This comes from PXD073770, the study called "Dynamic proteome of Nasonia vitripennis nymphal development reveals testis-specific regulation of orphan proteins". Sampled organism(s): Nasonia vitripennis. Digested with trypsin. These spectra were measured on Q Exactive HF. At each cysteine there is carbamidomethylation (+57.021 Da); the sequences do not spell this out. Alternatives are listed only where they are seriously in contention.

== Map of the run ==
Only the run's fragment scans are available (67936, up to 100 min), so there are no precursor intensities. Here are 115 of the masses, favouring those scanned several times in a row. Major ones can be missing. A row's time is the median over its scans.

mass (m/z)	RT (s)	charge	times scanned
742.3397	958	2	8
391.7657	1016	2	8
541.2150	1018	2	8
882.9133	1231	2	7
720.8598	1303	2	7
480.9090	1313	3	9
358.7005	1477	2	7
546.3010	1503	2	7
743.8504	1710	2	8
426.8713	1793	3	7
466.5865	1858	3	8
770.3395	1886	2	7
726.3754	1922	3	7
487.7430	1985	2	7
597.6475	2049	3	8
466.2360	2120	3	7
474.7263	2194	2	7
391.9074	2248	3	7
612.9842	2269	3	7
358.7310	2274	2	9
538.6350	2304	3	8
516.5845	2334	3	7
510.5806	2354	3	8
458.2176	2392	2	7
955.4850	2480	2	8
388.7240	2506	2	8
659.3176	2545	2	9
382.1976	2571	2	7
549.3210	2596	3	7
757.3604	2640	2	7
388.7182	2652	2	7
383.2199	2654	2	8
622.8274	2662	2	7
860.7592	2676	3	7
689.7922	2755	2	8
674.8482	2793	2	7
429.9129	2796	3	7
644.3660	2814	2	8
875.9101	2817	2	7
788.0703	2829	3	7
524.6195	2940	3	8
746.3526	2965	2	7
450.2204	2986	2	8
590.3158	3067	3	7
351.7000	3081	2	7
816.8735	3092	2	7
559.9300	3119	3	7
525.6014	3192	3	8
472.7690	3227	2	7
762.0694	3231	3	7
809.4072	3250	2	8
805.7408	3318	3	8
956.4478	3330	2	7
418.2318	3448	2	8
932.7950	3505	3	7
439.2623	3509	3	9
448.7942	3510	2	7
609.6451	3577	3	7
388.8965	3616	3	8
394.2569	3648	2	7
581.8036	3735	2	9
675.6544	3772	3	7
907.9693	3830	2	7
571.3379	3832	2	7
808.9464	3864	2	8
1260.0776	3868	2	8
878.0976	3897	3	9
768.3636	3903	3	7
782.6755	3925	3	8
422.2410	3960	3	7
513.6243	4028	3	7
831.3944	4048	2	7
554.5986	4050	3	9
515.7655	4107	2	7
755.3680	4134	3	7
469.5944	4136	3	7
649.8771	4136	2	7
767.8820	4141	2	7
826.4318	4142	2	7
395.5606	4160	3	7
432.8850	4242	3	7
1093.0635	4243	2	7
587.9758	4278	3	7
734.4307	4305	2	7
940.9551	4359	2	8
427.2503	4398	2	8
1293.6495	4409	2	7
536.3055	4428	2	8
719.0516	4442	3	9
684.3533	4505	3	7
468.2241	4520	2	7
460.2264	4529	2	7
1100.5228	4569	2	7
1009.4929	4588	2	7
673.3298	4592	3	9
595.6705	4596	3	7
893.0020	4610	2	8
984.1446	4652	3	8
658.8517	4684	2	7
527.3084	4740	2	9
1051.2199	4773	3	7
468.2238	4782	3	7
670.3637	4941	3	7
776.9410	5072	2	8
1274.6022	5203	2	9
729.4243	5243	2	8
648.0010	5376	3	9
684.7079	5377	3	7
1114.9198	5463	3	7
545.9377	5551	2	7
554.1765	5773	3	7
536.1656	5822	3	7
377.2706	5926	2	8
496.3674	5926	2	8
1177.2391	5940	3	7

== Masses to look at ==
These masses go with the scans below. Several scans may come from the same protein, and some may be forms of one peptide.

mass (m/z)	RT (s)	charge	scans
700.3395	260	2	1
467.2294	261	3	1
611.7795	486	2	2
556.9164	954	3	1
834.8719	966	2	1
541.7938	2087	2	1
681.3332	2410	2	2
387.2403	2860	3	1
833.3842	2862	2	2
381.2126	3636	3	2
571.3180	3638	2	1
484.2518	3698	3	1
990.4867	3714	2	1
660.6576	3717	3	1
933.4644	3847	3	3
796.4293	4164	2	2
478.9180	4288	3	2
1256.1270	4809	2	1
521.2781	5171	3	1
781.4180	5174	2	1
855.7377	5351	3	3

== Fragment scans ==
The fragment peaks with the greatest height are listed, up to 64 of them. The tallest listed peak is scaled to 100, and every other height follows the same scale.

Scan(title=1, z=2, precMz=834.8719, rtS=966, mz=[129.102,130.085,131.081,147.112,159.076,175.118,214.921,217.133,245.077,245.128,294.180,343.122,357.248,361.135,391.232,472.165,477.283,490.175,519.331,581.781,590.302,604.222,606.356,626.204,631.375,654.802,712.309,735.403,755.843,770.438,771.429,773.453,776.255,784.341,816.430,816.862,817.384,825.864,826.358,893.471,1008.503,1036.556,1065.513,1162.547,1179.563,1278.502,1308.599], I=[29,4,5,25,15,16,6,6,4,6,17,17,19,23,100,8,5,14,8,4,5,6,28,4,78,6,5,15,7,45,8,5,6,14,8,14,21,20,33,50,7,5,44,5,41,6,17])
Sequence: TGSDENGDGTESKPFK
Reliability: near certain
Peaks accounted for: {"129.10": "y(1)-H2O", "130.09": "y(1)-NH3", "131.08": "a(2)", "147.11": "y(1)", "159.08": "b(2)", "217.13": "internal PF-CO", "245.08": "internal DE", "245.13": "internal PF", "294.18": "y(2)", "343.12": "b(4)-H2O", "361.14": "b(4)", "391.23": "y(3)", "472.17": "b(5)-H2O", "490.18": "b(5)", "519.33": "y(4)", "581.78": "y(11)-NH3++", "604.22": "b(6)", "606.36": "y(5)", "654.80": "y(12)++", "712.31": "y(13)++", "735.40": "y(6)", "755.84": "y(14)++", "776.26": "b(8)", "784.34": "y(15)++", "825.86": "prec-H2O++", "826.36": "prec-NH3++", "893.47": "y(8)", "1008.50": "y(9)", "1065.51": "y(10)", "1162.55": "y(11)-NH3", "1179.56": "y(11)", "1278.50": "b(13)", "1308.60": "y(12)"}

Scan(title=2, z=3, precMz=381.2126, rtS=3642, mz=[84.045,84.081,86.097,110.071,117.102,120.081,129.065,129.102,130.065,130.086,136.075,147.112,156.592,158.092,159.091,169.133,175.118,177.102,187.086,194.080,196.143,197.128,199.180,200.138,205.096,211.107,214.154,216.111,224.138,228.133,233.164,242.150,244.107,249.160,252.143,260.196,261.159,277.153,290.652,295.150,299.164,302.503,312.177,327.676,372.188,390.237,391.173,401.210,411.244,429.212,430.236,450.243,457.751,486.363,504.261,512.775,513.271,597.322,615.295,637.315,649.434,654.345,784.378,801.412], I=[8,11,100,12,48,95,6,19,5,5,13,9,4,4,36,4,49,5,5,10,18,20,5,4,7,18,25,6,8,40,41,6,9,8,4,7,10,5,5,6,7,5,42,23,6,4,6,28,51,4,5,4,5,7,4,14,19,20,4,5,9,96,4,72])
Sequence: VQIFGWVHR
Reliability: near certain
Peaks accounted for: {"84.05": "imm. Q-NH3", "86.10": "imm. L/I", "110.07": "imm. H", "120.08": "imm. F", "156.59": "y(2)++", "158.09": "y(1)-NH3", "159.09": "imm. W", "175.12": "y(1)", "177.10": "internal FG-CO", "200.14": "a(2)", "205.10": "internal FG", "211.11": "b(2)-NH3", "214.15": "internal QI-CO", "216.11": "internal GW-CO", "228.13": "b(2)", "233.16": "internal IF-CO", "242.15": "internal QI", "244.11": "internal GW", "261.16": "internal IF", "290.65": "y(4)-NH3++", "295.15": "y(2)-NH3", "299.16": "y(4)++", "312.18": "y(2)", "327.68": "y(5)++", "391.17": "internal FGW", "401.21": "y(6)++", "411.24": "y(3)", "457.75": "y(7)++", "504.26": "internal IFGW", "513.27": "y(8)-NH3++", "597.32": "y(4)", "637.32": "y(5)-NH3", "654.35": "y(5)", "801.41": "y(6)"}

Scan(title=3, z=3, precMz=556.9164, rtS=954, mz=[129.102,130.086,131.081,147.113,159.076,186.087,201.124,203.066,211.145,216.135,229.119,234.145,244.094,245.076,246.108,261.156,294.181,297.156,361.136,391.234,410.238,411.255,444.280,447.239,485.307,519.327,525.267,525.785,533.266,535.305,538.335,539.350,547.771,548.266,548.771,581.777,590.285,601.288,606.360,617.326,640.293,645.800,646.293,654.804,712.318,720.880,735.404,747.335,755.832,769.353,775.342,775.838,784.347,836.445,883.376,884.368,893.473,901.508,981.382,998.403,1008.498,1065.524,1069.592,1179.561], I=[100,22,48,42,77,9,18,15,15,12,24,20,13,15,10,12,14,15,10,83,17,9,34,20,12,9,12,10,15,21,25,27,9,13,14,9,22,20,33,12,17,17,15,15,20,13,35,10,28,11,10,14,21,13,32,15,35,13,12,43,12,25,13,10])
Same neutral mass as scan 1, at another charge and at about the same time. The peaks in common include scan 1's y(8), y(9), y(10), y(11), y(12)++, y(13)++, y(14)++ and y(15)++.
Sequence: TGSDENGDGTESKPFK
Reliability: near certain
Peaks accounted for: {"129.10": "y(1)-H2O", "130.09": "y(1)-NH3", "131.08": "a(2)", "147.11": "y(1)", "159.08": "b(2)", "203.07": "internal SD", "216.14": "internal SK", "244.09": "internal EN", "245.08": "internal DE", "246.11": "b(3)", "294.18": "y(2)", "361.14": "b(4)", "391.23": "y(3)", "447.24": "y(8)++", "519.33": "y(4)", "533.27": "y(10)++", "581.78": "y(11)-NH3++", "590.29": "y(11)++", "606.36": "y(5)", "645.80": "y(12)-H2O++", "646.29": "y(12)-NH3++", "654.80": "y(12)++", "712.32": "y(13)++", "735.40": "y(6)", "755.83": "y(14)++", "775.34": "y(15)-H2O++", "775.84": "y(15)-NH3++", "784.35": "y(15)++", "836.45": "y(7)", "893.47": "y(8)", "1008.50": "y(9)", "1065.52": "y(10)", "1179.56": "y(11)"}
Looks chimeric with: IDNEDYNTK (2+, m/z 556.25): b(2) 229.12, y(4) 525.27, y(5) 640.29, y(7) 883.38, y(8) 998.40

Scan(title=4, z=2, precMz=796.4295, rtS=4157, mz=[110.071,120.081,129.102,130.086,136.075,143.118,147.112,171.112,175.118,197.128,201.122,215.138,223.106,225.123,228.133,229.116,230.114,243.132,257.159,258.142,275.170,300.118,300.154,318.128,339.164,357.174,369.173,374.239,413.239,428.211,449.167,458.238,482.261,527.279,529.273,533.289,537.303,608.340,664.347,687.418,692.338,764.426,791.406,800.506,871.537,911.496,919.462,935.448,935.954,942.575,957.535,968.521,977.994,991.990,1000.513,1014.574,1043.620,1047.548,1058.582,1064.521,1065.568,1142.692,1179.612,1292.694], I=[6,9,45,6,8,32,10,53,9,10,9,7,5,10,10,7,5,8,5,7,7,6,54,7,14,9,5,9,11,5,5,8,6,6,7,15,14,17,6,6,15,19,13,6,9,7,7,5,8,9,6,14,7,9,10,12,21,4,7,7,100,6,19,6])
Sequence: AVELNPGFGVAYVQK
Reliability: near certain
Peaks accounted for: {"120.08": "imm. F", "129.10": "y(1)-H2O", "130.09": "y(1)-NH3", "136.08": "imm. Y", "143.12": "a(2)", "147.11": "y(1)", "171.11": "b(2)", "201.12": "internal VE-CO", "215.14": "internal EL-CO", "225.12": "internal EL-H2O", "228.13": "internal LN", "229.12": "internal VE", "243.13": "internal EL", "257.16": "y(2)-H2O", "258.14": "y(2)-NH3", "275.17": "y(2)", "300.15": "b(3)", "339.16": "internal ELN-H2O", "357.17": "internal ELN", "374.24": "y(3)", "413.24": "b(4)", "458.24": "internal PGFGV", "527.28": "b(5)", "529.27": "internal PGFGVA", "533.29": "y(10)++", "537.30": "y(4)", "608.34": "y(5)", "764.43": "y(7)", "911.50": "y(8)", "968.52": "y(9)", "1065.57": "y(10)", "1179.61": "y(11)", "1292.69": "y(12)"}

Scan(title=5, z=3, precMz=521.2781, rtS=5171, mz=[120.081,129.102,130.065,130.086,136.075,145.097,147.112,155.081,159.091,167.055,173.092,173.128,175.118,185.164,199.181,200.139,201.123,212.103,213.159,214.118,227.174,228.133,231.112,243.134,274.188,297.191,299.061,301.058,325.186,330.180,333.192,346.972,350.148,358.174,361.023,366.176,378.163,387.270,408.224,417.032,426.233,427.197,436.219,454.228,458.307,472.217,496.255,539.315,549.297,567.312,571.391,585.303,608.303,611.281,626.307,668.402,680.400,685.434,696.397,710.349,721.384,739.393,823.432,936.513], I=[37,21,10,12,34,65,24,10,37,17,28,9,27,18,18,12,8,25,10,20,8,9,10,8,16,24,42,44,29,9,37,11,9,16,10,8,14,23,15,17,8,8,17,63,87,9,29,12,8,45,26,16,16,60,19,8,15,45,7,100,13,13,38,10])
Sequence: TAPGGLELLVDYWK
Reliability: near certain
Peaks accounted for: {"129.10": "y(1)-H2O", "130.09": "y(1)-NH3", "136.08": "imm. Y", "145.10": "a(2)", "147.11": "y(1)", "155.08": "b(2)-H2O", "159.09": "imm. W", "173.09": "b(2)", "212.10": "internal PGG", "228.13": "internal GGL", "325.19": "internal PGGL", "333.19": "y(2)", "366.18": "b(5)-H2O", "378.16": "internal VDY", "454.23": "internal PGGLE", "496.26": "y(3)", "567.31": "internal PGGLEL", "608.30": "b(7)-H2O", "611.28": "y(4)", "626.31": "b(7)", "710.35": "y(5)", "721.38": "b(8)-H2O", "739.39": "b(8)", "823.43": "y(6)", "936.51": "y(7)"}

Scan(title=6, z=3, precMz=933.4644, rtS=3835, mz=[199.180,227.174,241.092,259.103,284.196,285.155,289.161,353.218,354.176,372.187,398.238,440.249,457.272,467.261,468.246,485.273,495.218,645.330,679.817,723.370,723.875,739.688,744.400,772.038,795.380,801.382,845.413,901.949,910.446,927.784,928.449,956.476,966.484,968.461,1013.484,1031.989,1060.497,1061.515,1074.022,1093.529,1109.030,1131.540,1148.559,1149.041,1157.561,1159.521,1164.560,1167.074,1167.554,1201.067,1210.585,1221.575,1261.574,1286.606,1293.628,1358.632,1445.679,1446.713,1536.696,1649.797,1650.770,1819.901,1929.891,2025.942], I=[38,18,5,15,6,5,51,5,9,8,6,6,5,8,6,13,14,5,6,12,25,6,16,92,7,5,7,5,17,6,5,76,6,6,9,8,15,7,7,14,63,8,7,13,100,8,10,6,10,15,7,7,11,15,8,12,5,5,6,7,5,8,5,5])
Sequence: LIGNSPPGGADGILNEEAHPDVQLDNR
Reliability: near certain
Peaks accounted for: {"199.18": "a(2)", "227.17": "b(2)", "241.09": "internal GNS-H2O", "259.10": "internal GNS", "284.20": "b(3)", "285.16": "internal IGN", "289.16": "y(2)", "372.19": "internal IGNS", "398.24": "b(4)", "457.27": "a(5)", "467.26": "b(5)-H2O", "468.25": "b(5)-NH3", "485.27": "b(5)", "495.22": "internal PPGGAD", "645.33": "y(5)", "744.40": "y(6)", "901.95": "y(16)-NH3++", "910.45": "y(16)++", "927.78": "prec-NH3+++", "956.48": "y(8)", "1031.99": "y(19)++", "1060.50": "y(20)++", "1093.53": "y(9)", "1109.03": "y(21)++", "1148.56": "y(22)-H2O++", "1149.04": "y(22)-NH3++", "1157.56": "y(22)++", "1164.56": "y(10)", "1201.07": "y(23)++", "1286.61": "y(25)++", "1293.63": "y(11)", "1536.70": "y(13)", "1649.80": "y(14)", "1819.90": "y(16)"}

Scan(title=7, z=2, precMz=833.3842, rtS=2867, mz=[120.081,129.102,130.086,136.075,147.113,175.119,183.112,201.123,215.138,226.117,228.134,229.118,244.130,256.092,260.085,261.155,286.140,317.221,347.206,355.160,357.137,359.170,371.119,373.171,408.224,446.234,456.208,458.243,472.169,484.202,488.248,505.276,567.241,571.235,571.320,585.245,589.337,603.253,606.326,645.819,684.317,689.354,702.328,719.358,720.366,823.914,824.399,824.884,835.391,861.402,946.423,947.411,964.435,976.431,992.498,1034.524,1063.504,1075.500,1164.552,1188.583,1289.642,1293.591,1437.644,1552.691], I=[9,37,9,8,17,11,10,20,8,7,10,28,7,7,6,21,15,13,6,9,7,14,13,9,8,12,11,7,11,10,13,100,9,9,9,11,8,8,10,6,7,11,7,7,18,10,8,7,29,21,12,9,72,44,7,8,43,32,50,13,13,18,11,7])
Sequence: LDGSETVEDNTPFNK
Reliability: near certain
Peaks accounted for: {"120.08": "imm. F", "129.10": "y(1)-H2O", "130.09": "y(1)-NH3", "147.11": "y(1)", "201.12": "a(2)", "229.12": "b(2)", "244.13": "y(2)-NH3", "260.09": "internal DGS", "261.16": "y(2)", "286.14": "b(3)", "355.16": "b(4)-H2O", "359.17": "internal PFN", "373.17": "b(4)", "408.22": "y(3)", "484.20": "b(5)-H2O", "488.25": "y(4)-NH3", "505.28": "y(4)", "585.25": "b(6)-H2O", "606.33": "y(5)", "684.32": "b(7)-H2O", "702.33": "b(7)", "720.37": "y(6)", "835.39": "y(7)", "946.42": "y(8)-H2O", "947.41": "y(8)-NH3", "964.44": "y(8)", "1063.50": "y(9)", "1164.55": "y(10)", "1293.59": "y(11)", "1437.64": "y(13)"}

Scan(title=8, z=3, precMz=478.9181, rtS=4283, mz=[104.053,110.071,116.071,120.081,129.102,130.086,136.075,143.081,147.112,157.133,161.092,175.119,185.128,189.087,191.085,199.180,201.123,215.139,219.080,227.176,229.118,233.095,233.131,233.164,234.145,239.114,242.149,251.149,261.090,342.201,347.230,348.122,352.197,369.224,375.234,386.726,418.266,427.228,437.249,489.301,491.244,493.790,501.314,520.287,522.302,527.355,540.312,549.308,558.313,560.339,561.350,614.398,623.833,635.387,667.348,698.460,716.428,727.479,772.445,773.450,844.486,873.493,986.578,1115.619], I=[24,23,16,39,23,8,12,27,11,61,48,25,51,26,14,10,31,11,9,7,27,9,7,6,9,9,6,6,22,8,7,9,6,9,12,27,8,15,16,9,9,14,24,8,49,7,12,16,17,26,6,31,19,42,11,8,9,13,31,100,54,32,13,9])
Sequence: TSMELTHIFSLR
Reliability: near certain
Peaks accounted for: {"104.05": "imm. M", "110.07": "imm. H", "120.08": "imm. F", "161.09": "a(2)", "175.12": "y(1)", "189.09": "b(2)", "348.12": "internal SME", "352.20": "internal LTH", "375.23": "y(3)", "386.73": "y(6)++", "437.25": "y(7)++", "493.79": "y(8)++", "522.30": "y(4)", "549.31": "y(9)-H2O++", "558.31": "y(9)++", "623.83": "y(10)++", "635.39": "y(5)", "667.35": "y(11)++", "772.45": "y(6)", "873.49": "y(7)", "986.58": "y(8)", "1115.62": "y(9)"}

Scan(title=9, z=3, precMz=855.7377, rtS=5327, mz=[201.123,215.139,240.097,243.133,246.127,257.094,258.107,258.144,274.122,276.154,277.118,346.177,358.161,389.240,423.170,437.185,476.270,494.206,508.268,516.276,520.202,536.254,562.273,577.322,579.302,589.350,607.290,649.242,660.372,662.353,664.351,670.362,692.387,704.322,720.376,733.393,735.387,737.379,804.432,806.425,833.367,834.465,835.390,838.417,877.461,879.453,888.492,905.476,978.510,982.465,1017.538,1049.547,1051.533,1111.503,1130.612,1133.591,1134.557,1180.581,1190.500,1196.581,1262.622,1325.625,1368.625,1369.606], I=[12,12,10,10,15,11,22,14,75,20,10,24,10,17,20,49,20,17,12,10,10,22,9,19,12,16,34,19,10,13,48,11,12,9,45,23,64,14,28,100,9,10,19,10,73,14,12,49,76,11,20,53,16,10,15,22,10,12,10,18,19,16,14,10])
Sequence: AMESNNELETALEDITAACILEK
Reliability: very likely
Peaks accounted for: {"258.14": "y(2)-H2O", "276.15": "y(2)", "389.24": "y(3)", "662.35": "y(5)", "733.39": "y(6)", "804.43": "y(7)", "905.48": "y(8)", "1133.59": "y(10)", "1190.50": "b(11)", "1262.62": "y(11)"}
Looks chimeric with: LCYVALDFEQEM(+15.99)ATAAASTSLEK (3+, m/z 855.40): b(2) 274.12, b(3) 437.19, y(4) 476.27, b(4) 536.25, y(5) 577.32, b(5) 607.29, y(6) 664.35, b(6) 720.38, y(7) 735.39, y(8) 806.43, y(9) 877.46, y(10) 978.51, b(8) 982.47, y(11) 1049.55, y(12) 1196.58, y(13) 1325.63

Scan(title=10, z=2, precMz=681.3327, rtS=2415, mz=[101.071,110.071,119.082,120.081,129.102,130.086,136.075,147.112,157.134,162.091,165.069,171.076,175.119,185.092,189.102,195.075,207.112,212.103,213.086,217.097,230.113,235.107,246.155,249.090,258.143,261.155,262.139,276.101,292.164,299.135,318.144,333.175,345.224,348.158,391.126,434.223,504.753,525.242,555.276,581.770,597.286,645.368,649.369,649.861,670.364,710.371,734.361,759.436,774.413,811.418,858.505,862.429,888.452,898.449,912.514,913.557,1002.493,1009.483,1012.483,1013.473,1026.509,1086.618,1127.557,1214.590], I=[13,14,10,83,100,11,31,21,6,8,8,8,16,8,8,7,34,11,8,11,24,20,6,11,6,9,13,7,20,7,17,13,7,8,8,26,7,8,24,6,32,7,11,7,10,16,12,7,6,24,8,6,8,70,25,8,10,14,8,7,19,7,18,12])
Sequence: FSTQSTLYTADK
Reliability: near certain
Peaks accounted for: {"101.07": "imm. Q", "120.08": "imm. F", "129.10": "y(1)-H2O", "130.09": "y(1)-NH3", "136.08": "imm. Y", "147.11": "y(1)", "207.11": "a(2)", "212.10": "internal TQ-H2O", "217.10": "b(2)-H2O", "230.11": "internal TQ", "235.11": "b(2)", "262.14": "y(2)", "318.14": "b(3)-H2O", "333.18": "y(3)", "434.22": "y(4)", "504.75": "y(9)-H2O++", "555.28": "y(10)-H2O++", "597.29": "y(5)", "710.37": "y(6)", "811.42": "y(7)", "898.45": "y(8)", "1009.48": "y(9)-NH3", "1026.51": "y(9)", "1127.56": "y(10)", "1214.59": "y(11)"}
Looks chimeric with: M(+15.99)QDLVDKLQQK (2+, m/z 681.36): b(2) 276.10, b(3) 391.13, y(6) 759.44, y(7) 858.51, y(9) 1086.62

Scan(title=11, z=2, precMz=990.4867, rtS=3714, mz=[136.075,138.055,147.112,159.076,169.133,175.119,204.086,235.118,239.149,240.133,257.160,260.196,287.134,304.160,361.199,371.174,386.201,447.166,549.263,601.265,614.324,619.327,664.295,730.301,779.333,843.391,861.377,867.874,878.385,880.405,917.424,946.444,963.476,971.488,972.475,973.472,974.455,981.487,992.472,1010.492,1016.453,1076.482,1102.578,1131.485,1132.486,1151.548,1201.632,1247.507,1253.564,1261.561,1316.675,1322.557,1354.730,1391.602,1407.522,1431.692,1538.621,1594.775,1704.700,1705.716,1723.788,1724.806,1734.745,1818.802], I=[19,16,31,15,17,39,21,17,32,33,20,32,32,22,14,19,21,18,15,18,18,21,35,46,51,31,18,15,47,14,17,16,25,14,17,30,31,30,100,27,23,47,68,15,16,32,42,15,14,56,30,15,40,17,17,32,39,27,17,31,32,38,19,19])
Sequence: KQEYDDVIPLCTEELK
Reliability: near certain
Peaks accounted for: {"136.08": "imm. Y", "147.11": "y(1)", "239.15": "b(2)-H2O", "240.13": "b(2)-NH3", "257.16": "b(2)", "260.20": "y(2)", "371.17": "internal PLC", "386.20": "b(3)", "549.26": "b(4)", "601.27": "internal PLCTE", "619.33": "y(5)", "664.30": "b(5)", "730.30": "internal PLCTEE", "779.33": "b(6)", "861.38": "b(7)-NH3", "878.39": "b(7)", "917.42": "b(15)++", "971.49": "y(8)-H2O", "972.48": "y(8)-NH3", "973.47": "b(8)-H2O", "974.46": "b(8)-NH3", "981.49": "prec-H2O++", "1102.58": "y(9)", "1316.68": "y(11)", "1431.69": "y(12)", "1594.78": "y(13)", "1723.79": "y(14)", "1724.81": "y(14) 13C"}

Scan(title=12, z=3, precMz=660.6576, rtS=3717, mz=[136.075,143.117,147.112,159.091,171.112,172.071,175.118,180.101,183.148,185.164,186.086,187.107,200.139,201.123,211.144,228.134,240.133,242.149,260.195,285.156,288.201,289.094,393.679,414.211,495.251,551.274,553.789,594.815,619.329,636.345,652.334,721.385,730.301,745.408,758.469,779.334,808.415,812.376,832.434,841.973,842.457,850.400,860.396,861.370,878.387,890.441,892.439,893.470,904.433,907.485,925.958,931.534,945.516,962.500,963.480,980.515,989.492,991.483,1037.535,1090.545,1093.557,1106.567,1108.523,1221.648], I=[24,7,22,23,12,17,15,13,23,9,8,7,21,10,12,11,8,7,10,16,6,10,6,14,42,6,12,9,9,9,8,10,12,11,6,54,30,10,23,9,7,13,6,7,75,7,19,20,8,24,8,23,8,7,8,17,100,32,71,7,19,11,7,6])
The same neutral mass as scan 11, at another charge and at about the same time. The peaks in common include scan 11's b(7), y(1), y(2) and y(5).
Sequence: KQEYDDVIPLCTEELK
Reliability: very likely
Peaks accounted for: {"136.08": "imm. Y", "147.11": "y(1)", "240.13": "b(2)-NH3", "260.20": "y(2)", "495.25": "y(8)++", "619.33": "y(5)", "730.30": "internal PLCTEE", "878.39": "b(7)", "892.44": "y(7)", "989.49": "y(8)"}
Looks chimeric with: NLWVSGLSSTTR (2+, m/z 660.85): y(1) 175.12, b(2) 228.13, b(3) 414.21, y(5) 551.27, y(7) 721.39, y(8) 808.42, y(9) 907.49, y(10) 1093.56

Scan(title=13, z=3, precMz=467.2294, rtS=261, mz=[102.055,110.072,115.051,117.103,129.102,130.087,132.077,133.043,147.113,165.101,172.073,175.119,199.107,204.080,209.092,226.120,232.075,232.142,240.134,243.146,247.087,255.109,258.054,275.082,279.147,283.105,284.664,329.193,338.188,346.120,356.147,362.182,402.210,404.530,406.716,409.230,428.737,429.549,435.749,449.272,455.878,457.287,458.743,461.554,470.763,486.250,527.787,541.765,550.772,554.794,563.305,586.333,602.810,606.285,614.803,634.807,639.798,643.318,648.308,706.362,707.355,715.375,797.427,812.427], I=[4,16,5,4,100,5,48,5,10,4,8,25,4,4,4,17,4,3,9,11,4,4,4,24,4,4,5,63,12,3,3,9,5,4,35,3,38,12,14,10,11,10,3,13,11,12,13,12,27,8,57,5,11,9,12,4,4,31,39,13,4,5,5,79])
Sequence: NCANKPEEKPGR
Reliability: near certain
Peaks accounted for: {"102.06": "imm. E", "133.04": "imm. C(cam)", "165.10": "y(3)++", "175.12": "y(1)", "204.08": "internal CA-CO", "232.08": "internal CA", "232.14": "y(2)", "243.15": "internal NK", "247.09": "a(2)", "258.05": "b(2)-NH3", "275.08": "b(2)", "284.66": "y(5)-H2O++", "329.19": "y(3)", "346.12": "b(3)", "356.15": "internal PEE", "406.72": "y(7)++", "457.29": "y(4)", "461.55": "prec-NH3+++", "470.76": "y(8)++", "527.79": "y(9)++", "554.79": "y(10)-NH3++", "563.31": "y(10)++", "586.33": "y(5)", "634.81": "y(11)-NH3++", "643.32": "y(11)++", "715.38": "y(6)", "812.43": "y(7)"}

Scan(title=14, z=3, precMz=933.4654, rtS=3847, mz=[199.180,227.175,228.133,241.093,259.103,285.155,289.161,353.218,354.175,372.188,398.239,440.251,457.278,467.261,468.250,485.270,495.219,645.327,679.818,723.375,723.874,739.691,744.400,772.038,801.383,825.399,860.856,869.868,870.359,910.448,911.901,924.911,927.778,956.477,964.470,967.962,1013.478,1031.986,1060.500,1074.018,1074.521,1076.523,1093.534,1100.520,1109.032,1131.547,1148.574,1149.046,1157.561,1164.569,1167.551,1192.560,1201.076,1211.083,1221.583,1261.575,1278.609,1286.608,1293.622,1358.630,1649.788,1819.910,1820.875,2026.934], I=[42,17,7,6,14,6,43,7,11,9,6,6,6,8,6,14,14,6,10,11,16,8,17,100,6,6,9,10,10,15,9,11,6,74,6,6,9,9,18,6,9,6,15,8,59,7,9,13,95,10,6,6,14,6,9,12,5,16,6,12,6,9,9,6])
Same precursor as scan 6 and at about the same time. Shared peaks include that scan's y(16), y(16)++, y(19)++, y(20)++, y(21)++, y(22)++, y(23)++ and y(25)++.
Sequence: LIGNSPPGGADGILNEEAHPDVQLDNR
Reliability: near certain
Peaks accounted for: {"199.18": "a(2)", "227.18": "b(2)", "228.13": "internal LN", "241.09": "internal GNS-H2O", "259.10": "internal GNS", "285.16": "internal IGN", "289.16": "y(2)", "372.19": "internal IGNS", "398.24": "b(4)", "457.28": "a(5)", "467.26": "b(5)-H2O", "468.25": "b(5)-NH3", "485.27": "b(5)", "495.22": "internal PPGGAD", "645.33": "y(5)", "744.40": "y(6)", "825.40": "y(14)++", "910.45": "y(16)++", "927.78": "prec-NH3+++", "956.48": "y(8)", "967.96": "y(17)++", "1031.99": "y(19)++", "1060.50": "y(20)++", "1076.52": "y(9)-NH3", "1093.53": "y(9)", "1100.52": "y(21)-NH3++", "1109.03": "y(21)++", "1149.05": "y(22)-NH3++", "1157.56": "y(22)++", "1164.57": "y(10)", "1192.56": "y(23)-NH3++", "1201.08": "y(23)++", "1286.61": "y(25)++", "1293.62": "y(11)", "1649.79": "y(14)", "1819.91": "y(16)"}

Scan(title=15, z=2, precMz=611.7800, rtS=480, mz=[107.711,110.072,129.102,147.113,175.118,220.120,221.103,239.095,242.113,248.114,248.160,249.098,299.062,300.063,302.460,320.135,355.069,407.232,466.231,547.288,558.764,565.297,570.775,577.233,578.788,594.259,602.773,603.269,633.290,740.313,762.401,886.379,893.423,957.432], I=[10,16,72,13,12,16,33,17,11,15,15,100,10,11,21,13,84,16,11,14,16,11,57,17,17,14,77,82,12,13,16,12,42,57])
Sequence: QHAQEYM(+15.99)ATK
Reliability: very likely
Peaks accounted for: {"110.07": "imm. H", "129.10": "y(1)-H2O", "147.11": "y(1)", "248.11": "b(2)-H2O", "248.16": "y(2)", "249.10": "b(2)-NH3", "320.14": "b(3)-NH3", "466.23": "y(4)", "565.30": "y(5)-CH4SO", "577.23": "b(5)-NH3", "594.26": "b(5)", "602.77": "prec-H2O++", "603.27": "prec-NH3++", "957.43": "y(8)"}

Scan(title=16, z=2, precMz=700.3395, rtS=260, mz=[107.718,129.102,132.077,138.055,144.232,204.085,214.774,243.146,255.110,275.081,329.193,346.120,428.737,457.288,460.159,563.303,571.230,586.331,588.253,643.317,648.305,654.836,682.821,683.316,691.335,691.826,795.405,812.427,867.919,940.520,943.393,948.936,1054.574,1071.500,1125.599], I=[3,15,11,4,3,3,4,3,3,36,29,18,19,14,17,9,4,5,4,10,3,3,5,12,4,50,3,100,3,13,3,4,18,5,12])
Same neutral mass as scan 13, in a different charge state and at about the same time. The peaks in common include scan 13's b(2), b(3), y(3), y(4), y(5), y(7), y(10)++ and y(11)++.
Sequence: NCANKPEEKPGR
Reliability: near certain
Peaks accounted for: {"243.15": "internal NK", "275.08": "b(2)", "329.19": "y(3)", "346.12": "b(3)", "457.29": "y(4)", "460.16": "b(4)", "563.30": "y(10)++", "571.23": "b(5)-NH3", "586.33": "y(5)", "588.25": "b(5)", "643.32": "y(11)++", "691.34": "prec-H2O++", "691.83": "prec-NH3++", "795.41": "y(7)-NH3", "812.43": "y(7)", "940.52": "y(8)", "943.39": "b(8)", "1054.57": "y(9)", "1071.50": "b(9)", "1125.60": "y(10)"}

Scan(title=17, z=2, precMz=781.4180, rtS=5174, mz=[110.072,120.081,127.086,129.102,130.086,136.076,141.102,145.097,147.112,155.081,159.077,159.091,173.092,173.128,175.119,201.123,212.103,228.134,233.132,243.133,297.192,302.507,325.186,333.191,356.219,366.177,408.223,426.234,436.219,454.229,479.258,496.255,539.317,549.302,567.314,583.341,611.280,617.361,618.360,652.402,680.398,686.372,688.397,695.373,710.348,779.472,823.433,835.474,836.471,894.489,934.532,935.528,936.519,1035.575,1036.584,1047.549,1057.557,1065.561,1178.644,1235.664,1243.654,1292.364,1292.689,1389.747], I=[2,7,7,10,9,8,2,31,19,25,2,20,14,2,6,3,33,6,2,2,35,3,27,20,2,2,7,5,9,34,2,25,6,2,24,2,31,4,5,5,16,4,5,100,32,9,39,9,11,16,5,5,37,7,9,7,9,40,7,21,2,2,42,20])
The same neutral mass as scan 5, at another charge and at about the same time. The peaks in common include that scan's b(2), y(1), y(2), y(3), y(4), y(5), y(6) and y(7).
Sequence: TAPGGLELLVDYWK
Reliability: near certain
Peaks accounted for: {"129.10": "y(1)-H2O", "130.09": "y(1)-NH3", "136.08": "imm. Y", "145.10": "a(2)", "147.11": "y(1)", "155.08": "b(2)-H2O", "159.09": "imm. W", "173.09": "b(2)", "212.10": "internal PGG", "243.13": "internal LE", "325.19": "internal PGGL", "333.19": "y(2)", "356.22": "internal LEL", "366.18": "b(5)-H2O", "454.23": "internal PGGLE", "479.26": "b(6)-H2O", "496.26": "y(3)", "567.31": "internal PGGLEL", "611.28": "y(4)", "686.37": "y(12)-H2O++", "695.37": "y(12)++", "710.35": "y(5)", "823.43": "y(6)", "936.52": "y(7)", "1047.55": "y(8)-H2O", "1065.56": "y(8)", "1178.64": "y(9)", "1235.66": "y(10)", "1292.69": "y(11)", "1389.75": "y(12)"}
Looks chimeric with: VQDDEVGDGTTSVTVFASELLR (3+, m/z 780.05): y(1) 175.12, b(2) 228.13, y(5) 617.36, y(6) 688.40, y(8) 934.53, y(9) 1035.58

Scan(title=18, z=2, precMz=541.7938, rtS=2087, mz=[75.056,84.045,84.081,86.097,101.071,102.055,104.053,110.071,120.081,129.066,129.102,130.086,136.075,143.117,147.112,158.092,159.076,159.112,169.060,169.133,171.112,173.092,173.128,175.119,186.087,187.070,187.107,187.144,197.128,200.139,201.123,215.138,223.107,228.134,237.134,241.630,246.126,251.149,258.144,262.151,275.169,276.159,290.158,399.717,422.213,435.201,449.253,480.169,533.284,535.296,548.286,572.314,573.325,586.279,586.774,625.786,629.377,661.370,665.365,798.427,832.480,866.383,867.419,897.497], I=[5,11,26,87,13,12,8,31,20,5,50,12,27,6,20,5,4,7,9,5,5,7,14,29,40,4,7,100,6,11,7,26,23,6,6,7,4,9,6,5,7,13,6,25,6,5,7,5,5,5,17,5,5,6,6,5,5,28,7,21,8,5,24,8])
Sequence: GQVHLLMER
Reliability: near certain
Peaks accounted for: {"84.05": "imm. E-H2O", "86.10": "imm. L/I", "101.07": "imm. Q", "102.06": "imm. E", "104.05": "imm. M", "110.07": "imm. H", "158.09": "a(2)", "169.06": "b(2)-NH3", "175.12": "y(1)", "186.09": "b(2)", "399.72": "y(6)++", "422.21": "b(4)", "435.20": "y(3)", "449.25": "y(7)++", "533.28": "prec-NH3++", "535.30": "b(5)", "548.29": "y(4)", "661.37": "y(5)", "798.43": "y(6)", "897.50": "y(7)"}

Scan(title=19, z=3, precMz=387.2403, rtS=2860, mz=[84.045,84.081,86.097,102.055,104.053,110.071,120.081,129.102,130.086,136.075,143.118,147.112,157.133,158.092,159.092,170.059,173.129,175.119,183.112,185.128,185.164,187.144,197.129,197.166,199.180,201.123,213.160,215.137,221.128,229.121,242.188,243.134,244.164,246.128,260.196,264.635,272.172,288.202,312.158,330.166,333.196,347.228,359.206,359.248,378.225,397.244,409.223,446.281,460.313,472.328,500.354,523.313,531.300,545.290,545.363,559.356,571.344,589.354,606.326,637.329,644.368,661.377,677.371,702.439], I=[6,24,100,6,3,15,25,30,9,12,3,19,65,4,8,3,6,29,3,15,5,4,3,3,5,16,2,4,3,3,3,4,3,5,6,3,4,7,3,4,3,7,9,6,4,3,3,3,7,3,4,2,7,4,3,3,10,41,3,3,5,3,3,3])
Sequence: KKSDQILTVK
Reliability: toss-up
Close rivals: LTAKPSTLSLK with an M+1 precursor (long shot)
The evidence is split between these peptides.
Peaks accounted for, assuming the first: {"84.05": "imm. Q-NH3", "84.08": "imm. K-NH3", "86.10": "imm. L/I", "129.10": "b(2)++", "130.09": "y(1)-NH3", "147.11": "y(1)", "221.13": "b(4)-H2O++", "347.23": "y(3)", "460.31": "y(4)"}

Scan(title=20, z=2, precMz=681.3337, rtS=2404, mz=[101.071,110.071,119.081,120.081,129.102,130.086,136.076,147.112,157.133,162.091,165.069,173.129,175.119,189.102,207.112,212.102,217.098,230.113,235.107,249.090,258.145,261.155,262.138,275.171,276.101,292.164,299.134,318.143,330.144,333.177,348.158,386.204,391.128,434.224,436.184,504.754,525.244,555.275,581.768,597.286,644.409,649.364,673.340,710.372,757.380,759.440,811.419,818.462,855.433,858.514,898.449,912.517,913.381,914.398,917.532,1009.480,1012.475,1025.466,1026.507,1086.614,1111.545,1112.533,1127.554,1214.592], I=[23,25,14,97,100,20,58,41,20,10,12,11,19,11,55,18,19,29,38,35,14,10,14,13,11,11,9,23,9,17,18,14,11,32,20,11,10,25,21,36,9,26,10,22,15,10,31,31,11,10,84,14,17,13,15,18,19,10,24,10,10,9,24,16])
The same precursor as scan 10 and at about the same time. Shared peaks include scan 10's y(4), y(5), y(6), y(7), y(8), y(9), y(10) and y(11).
Sequence: FSTQSTLYTADK
Reliability: near certain
Peaks accounted for: {"101.07": "imm. Q", "120.08": "imm. F", "129.10": "y(1)-H2O", "130.09": "y(1)-NH3", "136.08": "imm. Y", "147.11": "y(1)", "207.11": "a(2)", "212.10": "internal TQ-H2O", "217.10": "b(2)-H2O", "230.11": "internal TQ", "235.11": "b(2)", "262.14": "y(2)", "318.14": "b(3)-H2O", "333.18": "y(3)", "434.22": "y(4)", "504.75": "y(9)-H2O++", "555.28": "y(10)-H2O++", "597.29": "y(5)", "710.37": "y(6)", "811.42": "y(7)", "898.45": "y(8)", "1009.48": "y(9)-NH3", "1026.51": "y(9)", "1127.55": "y(10)", "1214.59": "y(11)"}
Looks chimeric with: M(+15.99)QDLVDKLQQK (2+, m/z 681.36): y(2) 275.17, b(2) 276.10, b(3) 391.13, y(5) 644.41, y(6) 759.44, y(9) 1086.61

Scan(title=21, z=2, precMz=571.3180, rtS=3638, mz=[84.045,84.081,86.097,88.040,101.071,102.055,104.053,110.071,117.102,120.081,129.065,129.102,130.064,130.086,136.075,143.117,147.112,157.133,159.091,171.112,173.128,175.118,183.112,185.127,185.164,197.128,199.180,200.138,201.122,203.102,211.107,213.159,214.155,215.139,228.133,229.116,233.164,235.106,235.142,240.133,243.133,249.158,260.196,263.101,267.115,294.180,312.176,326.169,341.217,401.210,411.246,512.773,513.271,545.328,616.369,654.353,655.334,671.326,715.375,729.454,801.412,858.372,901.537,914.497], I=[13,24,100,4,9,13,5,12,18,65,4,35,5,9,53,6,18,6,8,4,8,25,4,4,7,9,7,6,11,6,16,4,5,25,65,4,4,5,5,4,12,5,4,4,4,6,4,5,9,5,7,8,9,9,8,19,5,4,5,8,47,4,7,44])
Same neutral mass as scan 2, in a different charge state and at about the same time. Recurring here: scan 2's b(2), y(1), y(2), y(3), y(6) and y(6)++.
Sequence: VQIFGWVHR
Reliability: near certain
Peaks accounted for: {"84.05": "imm. Q-NH3", "86.10": "imm. L/I", "101.07": "imm. Q", "110.07": "imm. H", "120.08": "imm. F", "159.09": "imm. W", "175.12": "y(1)", "200.14": "a(2)", "211.11": "b(2)-NH3", "228.13": "b(2)", "312.18": "y(2)", "341.22": "b(3)", "401.21": "y(6)++", "411.25": "y(3)", "513.27": "y(8)-NH3++", "801.41": "y(6)", "914.50": "y(7)"}

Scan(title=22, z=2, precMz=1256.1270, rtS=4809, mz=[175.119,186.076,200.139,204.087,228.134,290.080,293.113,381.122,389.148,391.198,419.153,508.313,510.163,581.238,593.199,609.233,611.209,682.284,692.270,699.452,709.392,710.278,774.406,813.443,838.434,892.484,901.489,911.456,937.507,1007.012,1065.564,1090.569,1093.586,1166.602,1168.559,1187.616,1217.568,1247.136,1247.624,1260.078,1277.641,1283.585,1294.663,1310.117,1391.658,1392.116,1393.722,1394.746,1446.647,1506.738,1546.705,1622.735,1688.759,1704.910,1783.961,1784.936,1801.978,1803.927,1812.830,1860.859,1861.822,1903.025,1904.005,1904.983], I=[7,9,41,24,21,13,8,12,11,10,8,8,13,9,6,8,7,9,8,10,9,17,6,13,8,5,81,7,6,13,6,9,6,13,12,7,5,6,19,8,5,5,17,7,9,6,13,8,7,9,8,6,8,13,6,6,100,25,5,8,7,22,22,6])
Sequence: GYCEVTPPTLVQTQVEGGSTLFK
Reliability: near certain
Peaks accounted for: {"200.14": "internal VQ-CO", "228.13": "internal VQ", "290.08": "internal CE", "381.12": "b(3)", "389.15": "internal CEV", "508.31": "y(4)", "510.16": "b(4)", "581.24": "a(5)", "609.23": "b(5)", "682.28": "a(6)", "692.27": "b(6)-H2O", "709.39": "y(7)", "710.28": "b(6)", "838.43": "y(8)", "892.48": "y(17)-H2O++", "901.49": "y(17)++", "937.51": "y(9)", "1065.56": "y(10)", "1166.60": "y(11)", "1217.57": "b(11)", "1247.14": "prec-H2O++", "1247.62": "prec-NH3++", "1277.64": "y(12)-NH3", "1294.66": "y(12)", "1393.72": "y(13)", "1704.91": "y(16)", "1783.96": "y(17)-H2O", "1784.94": "y(17)-NH3", "1801.98": "y(17)", "1903.03": "y(18)"}

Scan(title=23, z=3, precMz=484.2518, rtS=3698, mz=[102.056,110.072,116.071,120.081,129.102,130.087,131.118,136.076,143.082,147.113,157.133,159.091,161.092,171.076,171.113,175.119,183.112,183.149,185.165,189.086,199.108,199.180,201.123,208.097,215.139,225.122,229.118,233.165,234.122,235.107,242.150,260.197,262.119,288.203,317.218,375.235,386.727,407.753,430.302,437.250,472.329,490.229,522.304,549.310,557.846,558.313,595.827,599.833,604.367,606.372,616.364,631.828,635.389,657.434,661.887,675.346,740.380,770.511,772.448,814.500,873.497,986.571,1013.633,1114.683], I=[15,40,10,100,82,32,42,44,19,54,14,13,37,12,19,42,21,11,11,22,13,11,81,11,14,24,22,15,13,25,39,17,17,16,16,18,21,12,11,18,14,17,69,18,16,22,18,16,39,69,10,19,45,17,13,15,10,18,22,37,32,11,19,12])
Against scan 8, this peptide measures about 16.00 Da heavier. Shared peaks include that scan's y(4), y(5), y(6), y(6)++, y(7), y(7)++, y(8) and y(9)++. Shifted by that mass, divided by the ion's charge: that scan's y(10)++ to 631.83, y(11)++ to 675.35.
Sequence: TSM(+15.99)ELTHIFSLR
Reliability: near certain
Peaks accounted for: {"102.06": "imm. E", "110.07": "imm. H", "120.08": "imm. F", "161.09": "a(2)", "171.08": "b(2)-H2O", "175.12": "y(1)", "189.09": "b(2)", "288.20": "y(2)", "375.24": "y(3)", "386.73": "y(6)++", "437.25": "y(7)++", "522.30": "y(4)", "549.31": "y(9)-H2O++", "558.31": "y(9)++", "599.83": "y(10)-CH4SO++", "631.83": "y(10)++", "635.39": "y(5)", "675.35": "y(11)++", "772.45": "y(6)", "873.50": "y(7)", "986.57": "y(8)"}
Looks chimeric with: IQPTDKINILGLK (3+, m/z 484.96): y(1) 147.11, b(2) 242.15, y(2) 260.20, y(3) 317.22, y(4) 430.30, y(7) 770.51, y(9) 1013.63, y(10) 1114.68

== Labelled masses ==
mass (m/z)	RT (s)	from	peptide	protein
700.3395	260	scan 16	NCANKPEEKPGR	Mitochondrial import receptor subunit TOM70 (A0A7M7G5D9)
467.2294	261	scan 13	NCANKPEEKPGR	Mitochondrial import receptor subunit TOM70 (A0A7M7G5D9)
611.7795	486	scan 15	QHAQEYM(+15.99)ATK	Mitochondrial import receptor subunit TOM70 (A0A7M7G5D9)
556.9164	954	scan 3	TGSDENGDGTESKPFK	Asparagine--tRNA ligase, cytoplasmic (A0A7M7Q0Y8)
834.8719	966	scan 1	TGSDENGDGTESKPFK	Asparagine--tRNA ligase, cytoplasmic (A0A7M7Q0Y8)
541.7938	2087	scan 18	GQVHLLMER	Mitochondrial import receptor subunit TOM70 (A0A7M7G5D9)
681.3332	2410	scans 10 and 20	FSTQSTLYTADK	Mitochondrial import receptor subunit TOM70 (A0A7M7G5D9)
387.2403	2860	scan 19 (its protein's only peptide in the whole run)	KKSDQILTVK (uncertain)	DNA replication licensing factor MCM3 (A0A7M7G1V1), if the peptide is right (rests on one peptide)
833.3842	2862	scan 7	LDGSETVEDNTPFNK	Mitochondrial import receptor subunit TOM70 (A0A7M7G5D9)
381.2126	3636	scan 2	VQIFGWVHR	Asparagine--tRNA ligase, cytoplasmic (A0A7M7Q0Y8)
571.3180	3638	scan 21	VQIFGWVHR	Asparagine--tRNA ligase, cytoplasmic (A0A7M7Q0Y8)
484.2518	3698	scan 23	TSM(+15.99)ELTHIFSLR	Mitochondrial import receptor subunit TOM70 (A0A7M7G5D9)
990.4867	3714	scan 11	KQEYDDVIPLCTEELK	Mitochondrial import receptor subunit TOM70 (A0A7M7G5D9)
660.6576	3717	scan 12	KQEYDDVIPLCTEELK	Mitochondrial import receptor subunit TOM70 (A0A7M7G5D9)
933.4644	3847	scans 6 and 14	LIGNSPPGGADGILNEEAHPDVQLDNR	Asparagine--tRNA ligase, cytoplasmic (A0A7M7Q0Y8)
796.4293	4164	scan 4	AVELNPGFGVAYVQK	Mitochondrial import receptor subunit TOM70 (A0A7M7G5D9)
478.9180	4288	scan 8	TSMELTHIFSLR	Mitochondrial import receptor subunit TOM70 (A0A7M7G5D9)
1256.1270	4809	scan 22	GYCEVTPPTLVQTQVEGGSTLFK	Asparagine--tRNA ligase, cytoplasmic (A0A7M7Q0Y8)
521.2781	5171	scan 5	TAPGGLELLVDYWK	Asparagine--tRNA ligase, cytoplasmic (A0A7M7Q0Y8)
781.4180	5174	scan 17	TAPGGLELLVDYWK	Asparagine--tRNA ligase, cytoplasmic (A0A7M7Q0Y8)
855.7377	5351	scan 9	AMESNNELETALEDITAACILEK	Mitochondrial import receptor subunit TOM70 (A0A7M7G5D9)

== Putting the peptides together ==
- Scans 1, 2, 3, 5, 6, 14, 17, 21 and 22: 5 peptides of Asparagine--tRNA ligase, cytoplasmic (100117945, A0A7M7Q0Y8). These scans cover residues 19-34, 135-143, 200-240 and 271-293 of its 555 residues.
- Scans 4, 7, 8, 9, 10, 11, 12, 13, 15, 16, 18, 20 and 23: 9 peptides of Mitochondrial import receptor subunit TOM70 (100121167, A0A7M7G5D9). These scans cover residues 35-46, 166-200, 208-217, 243-257, 264-279, 370-378, 389-403 and 539-550 of its 575 residues.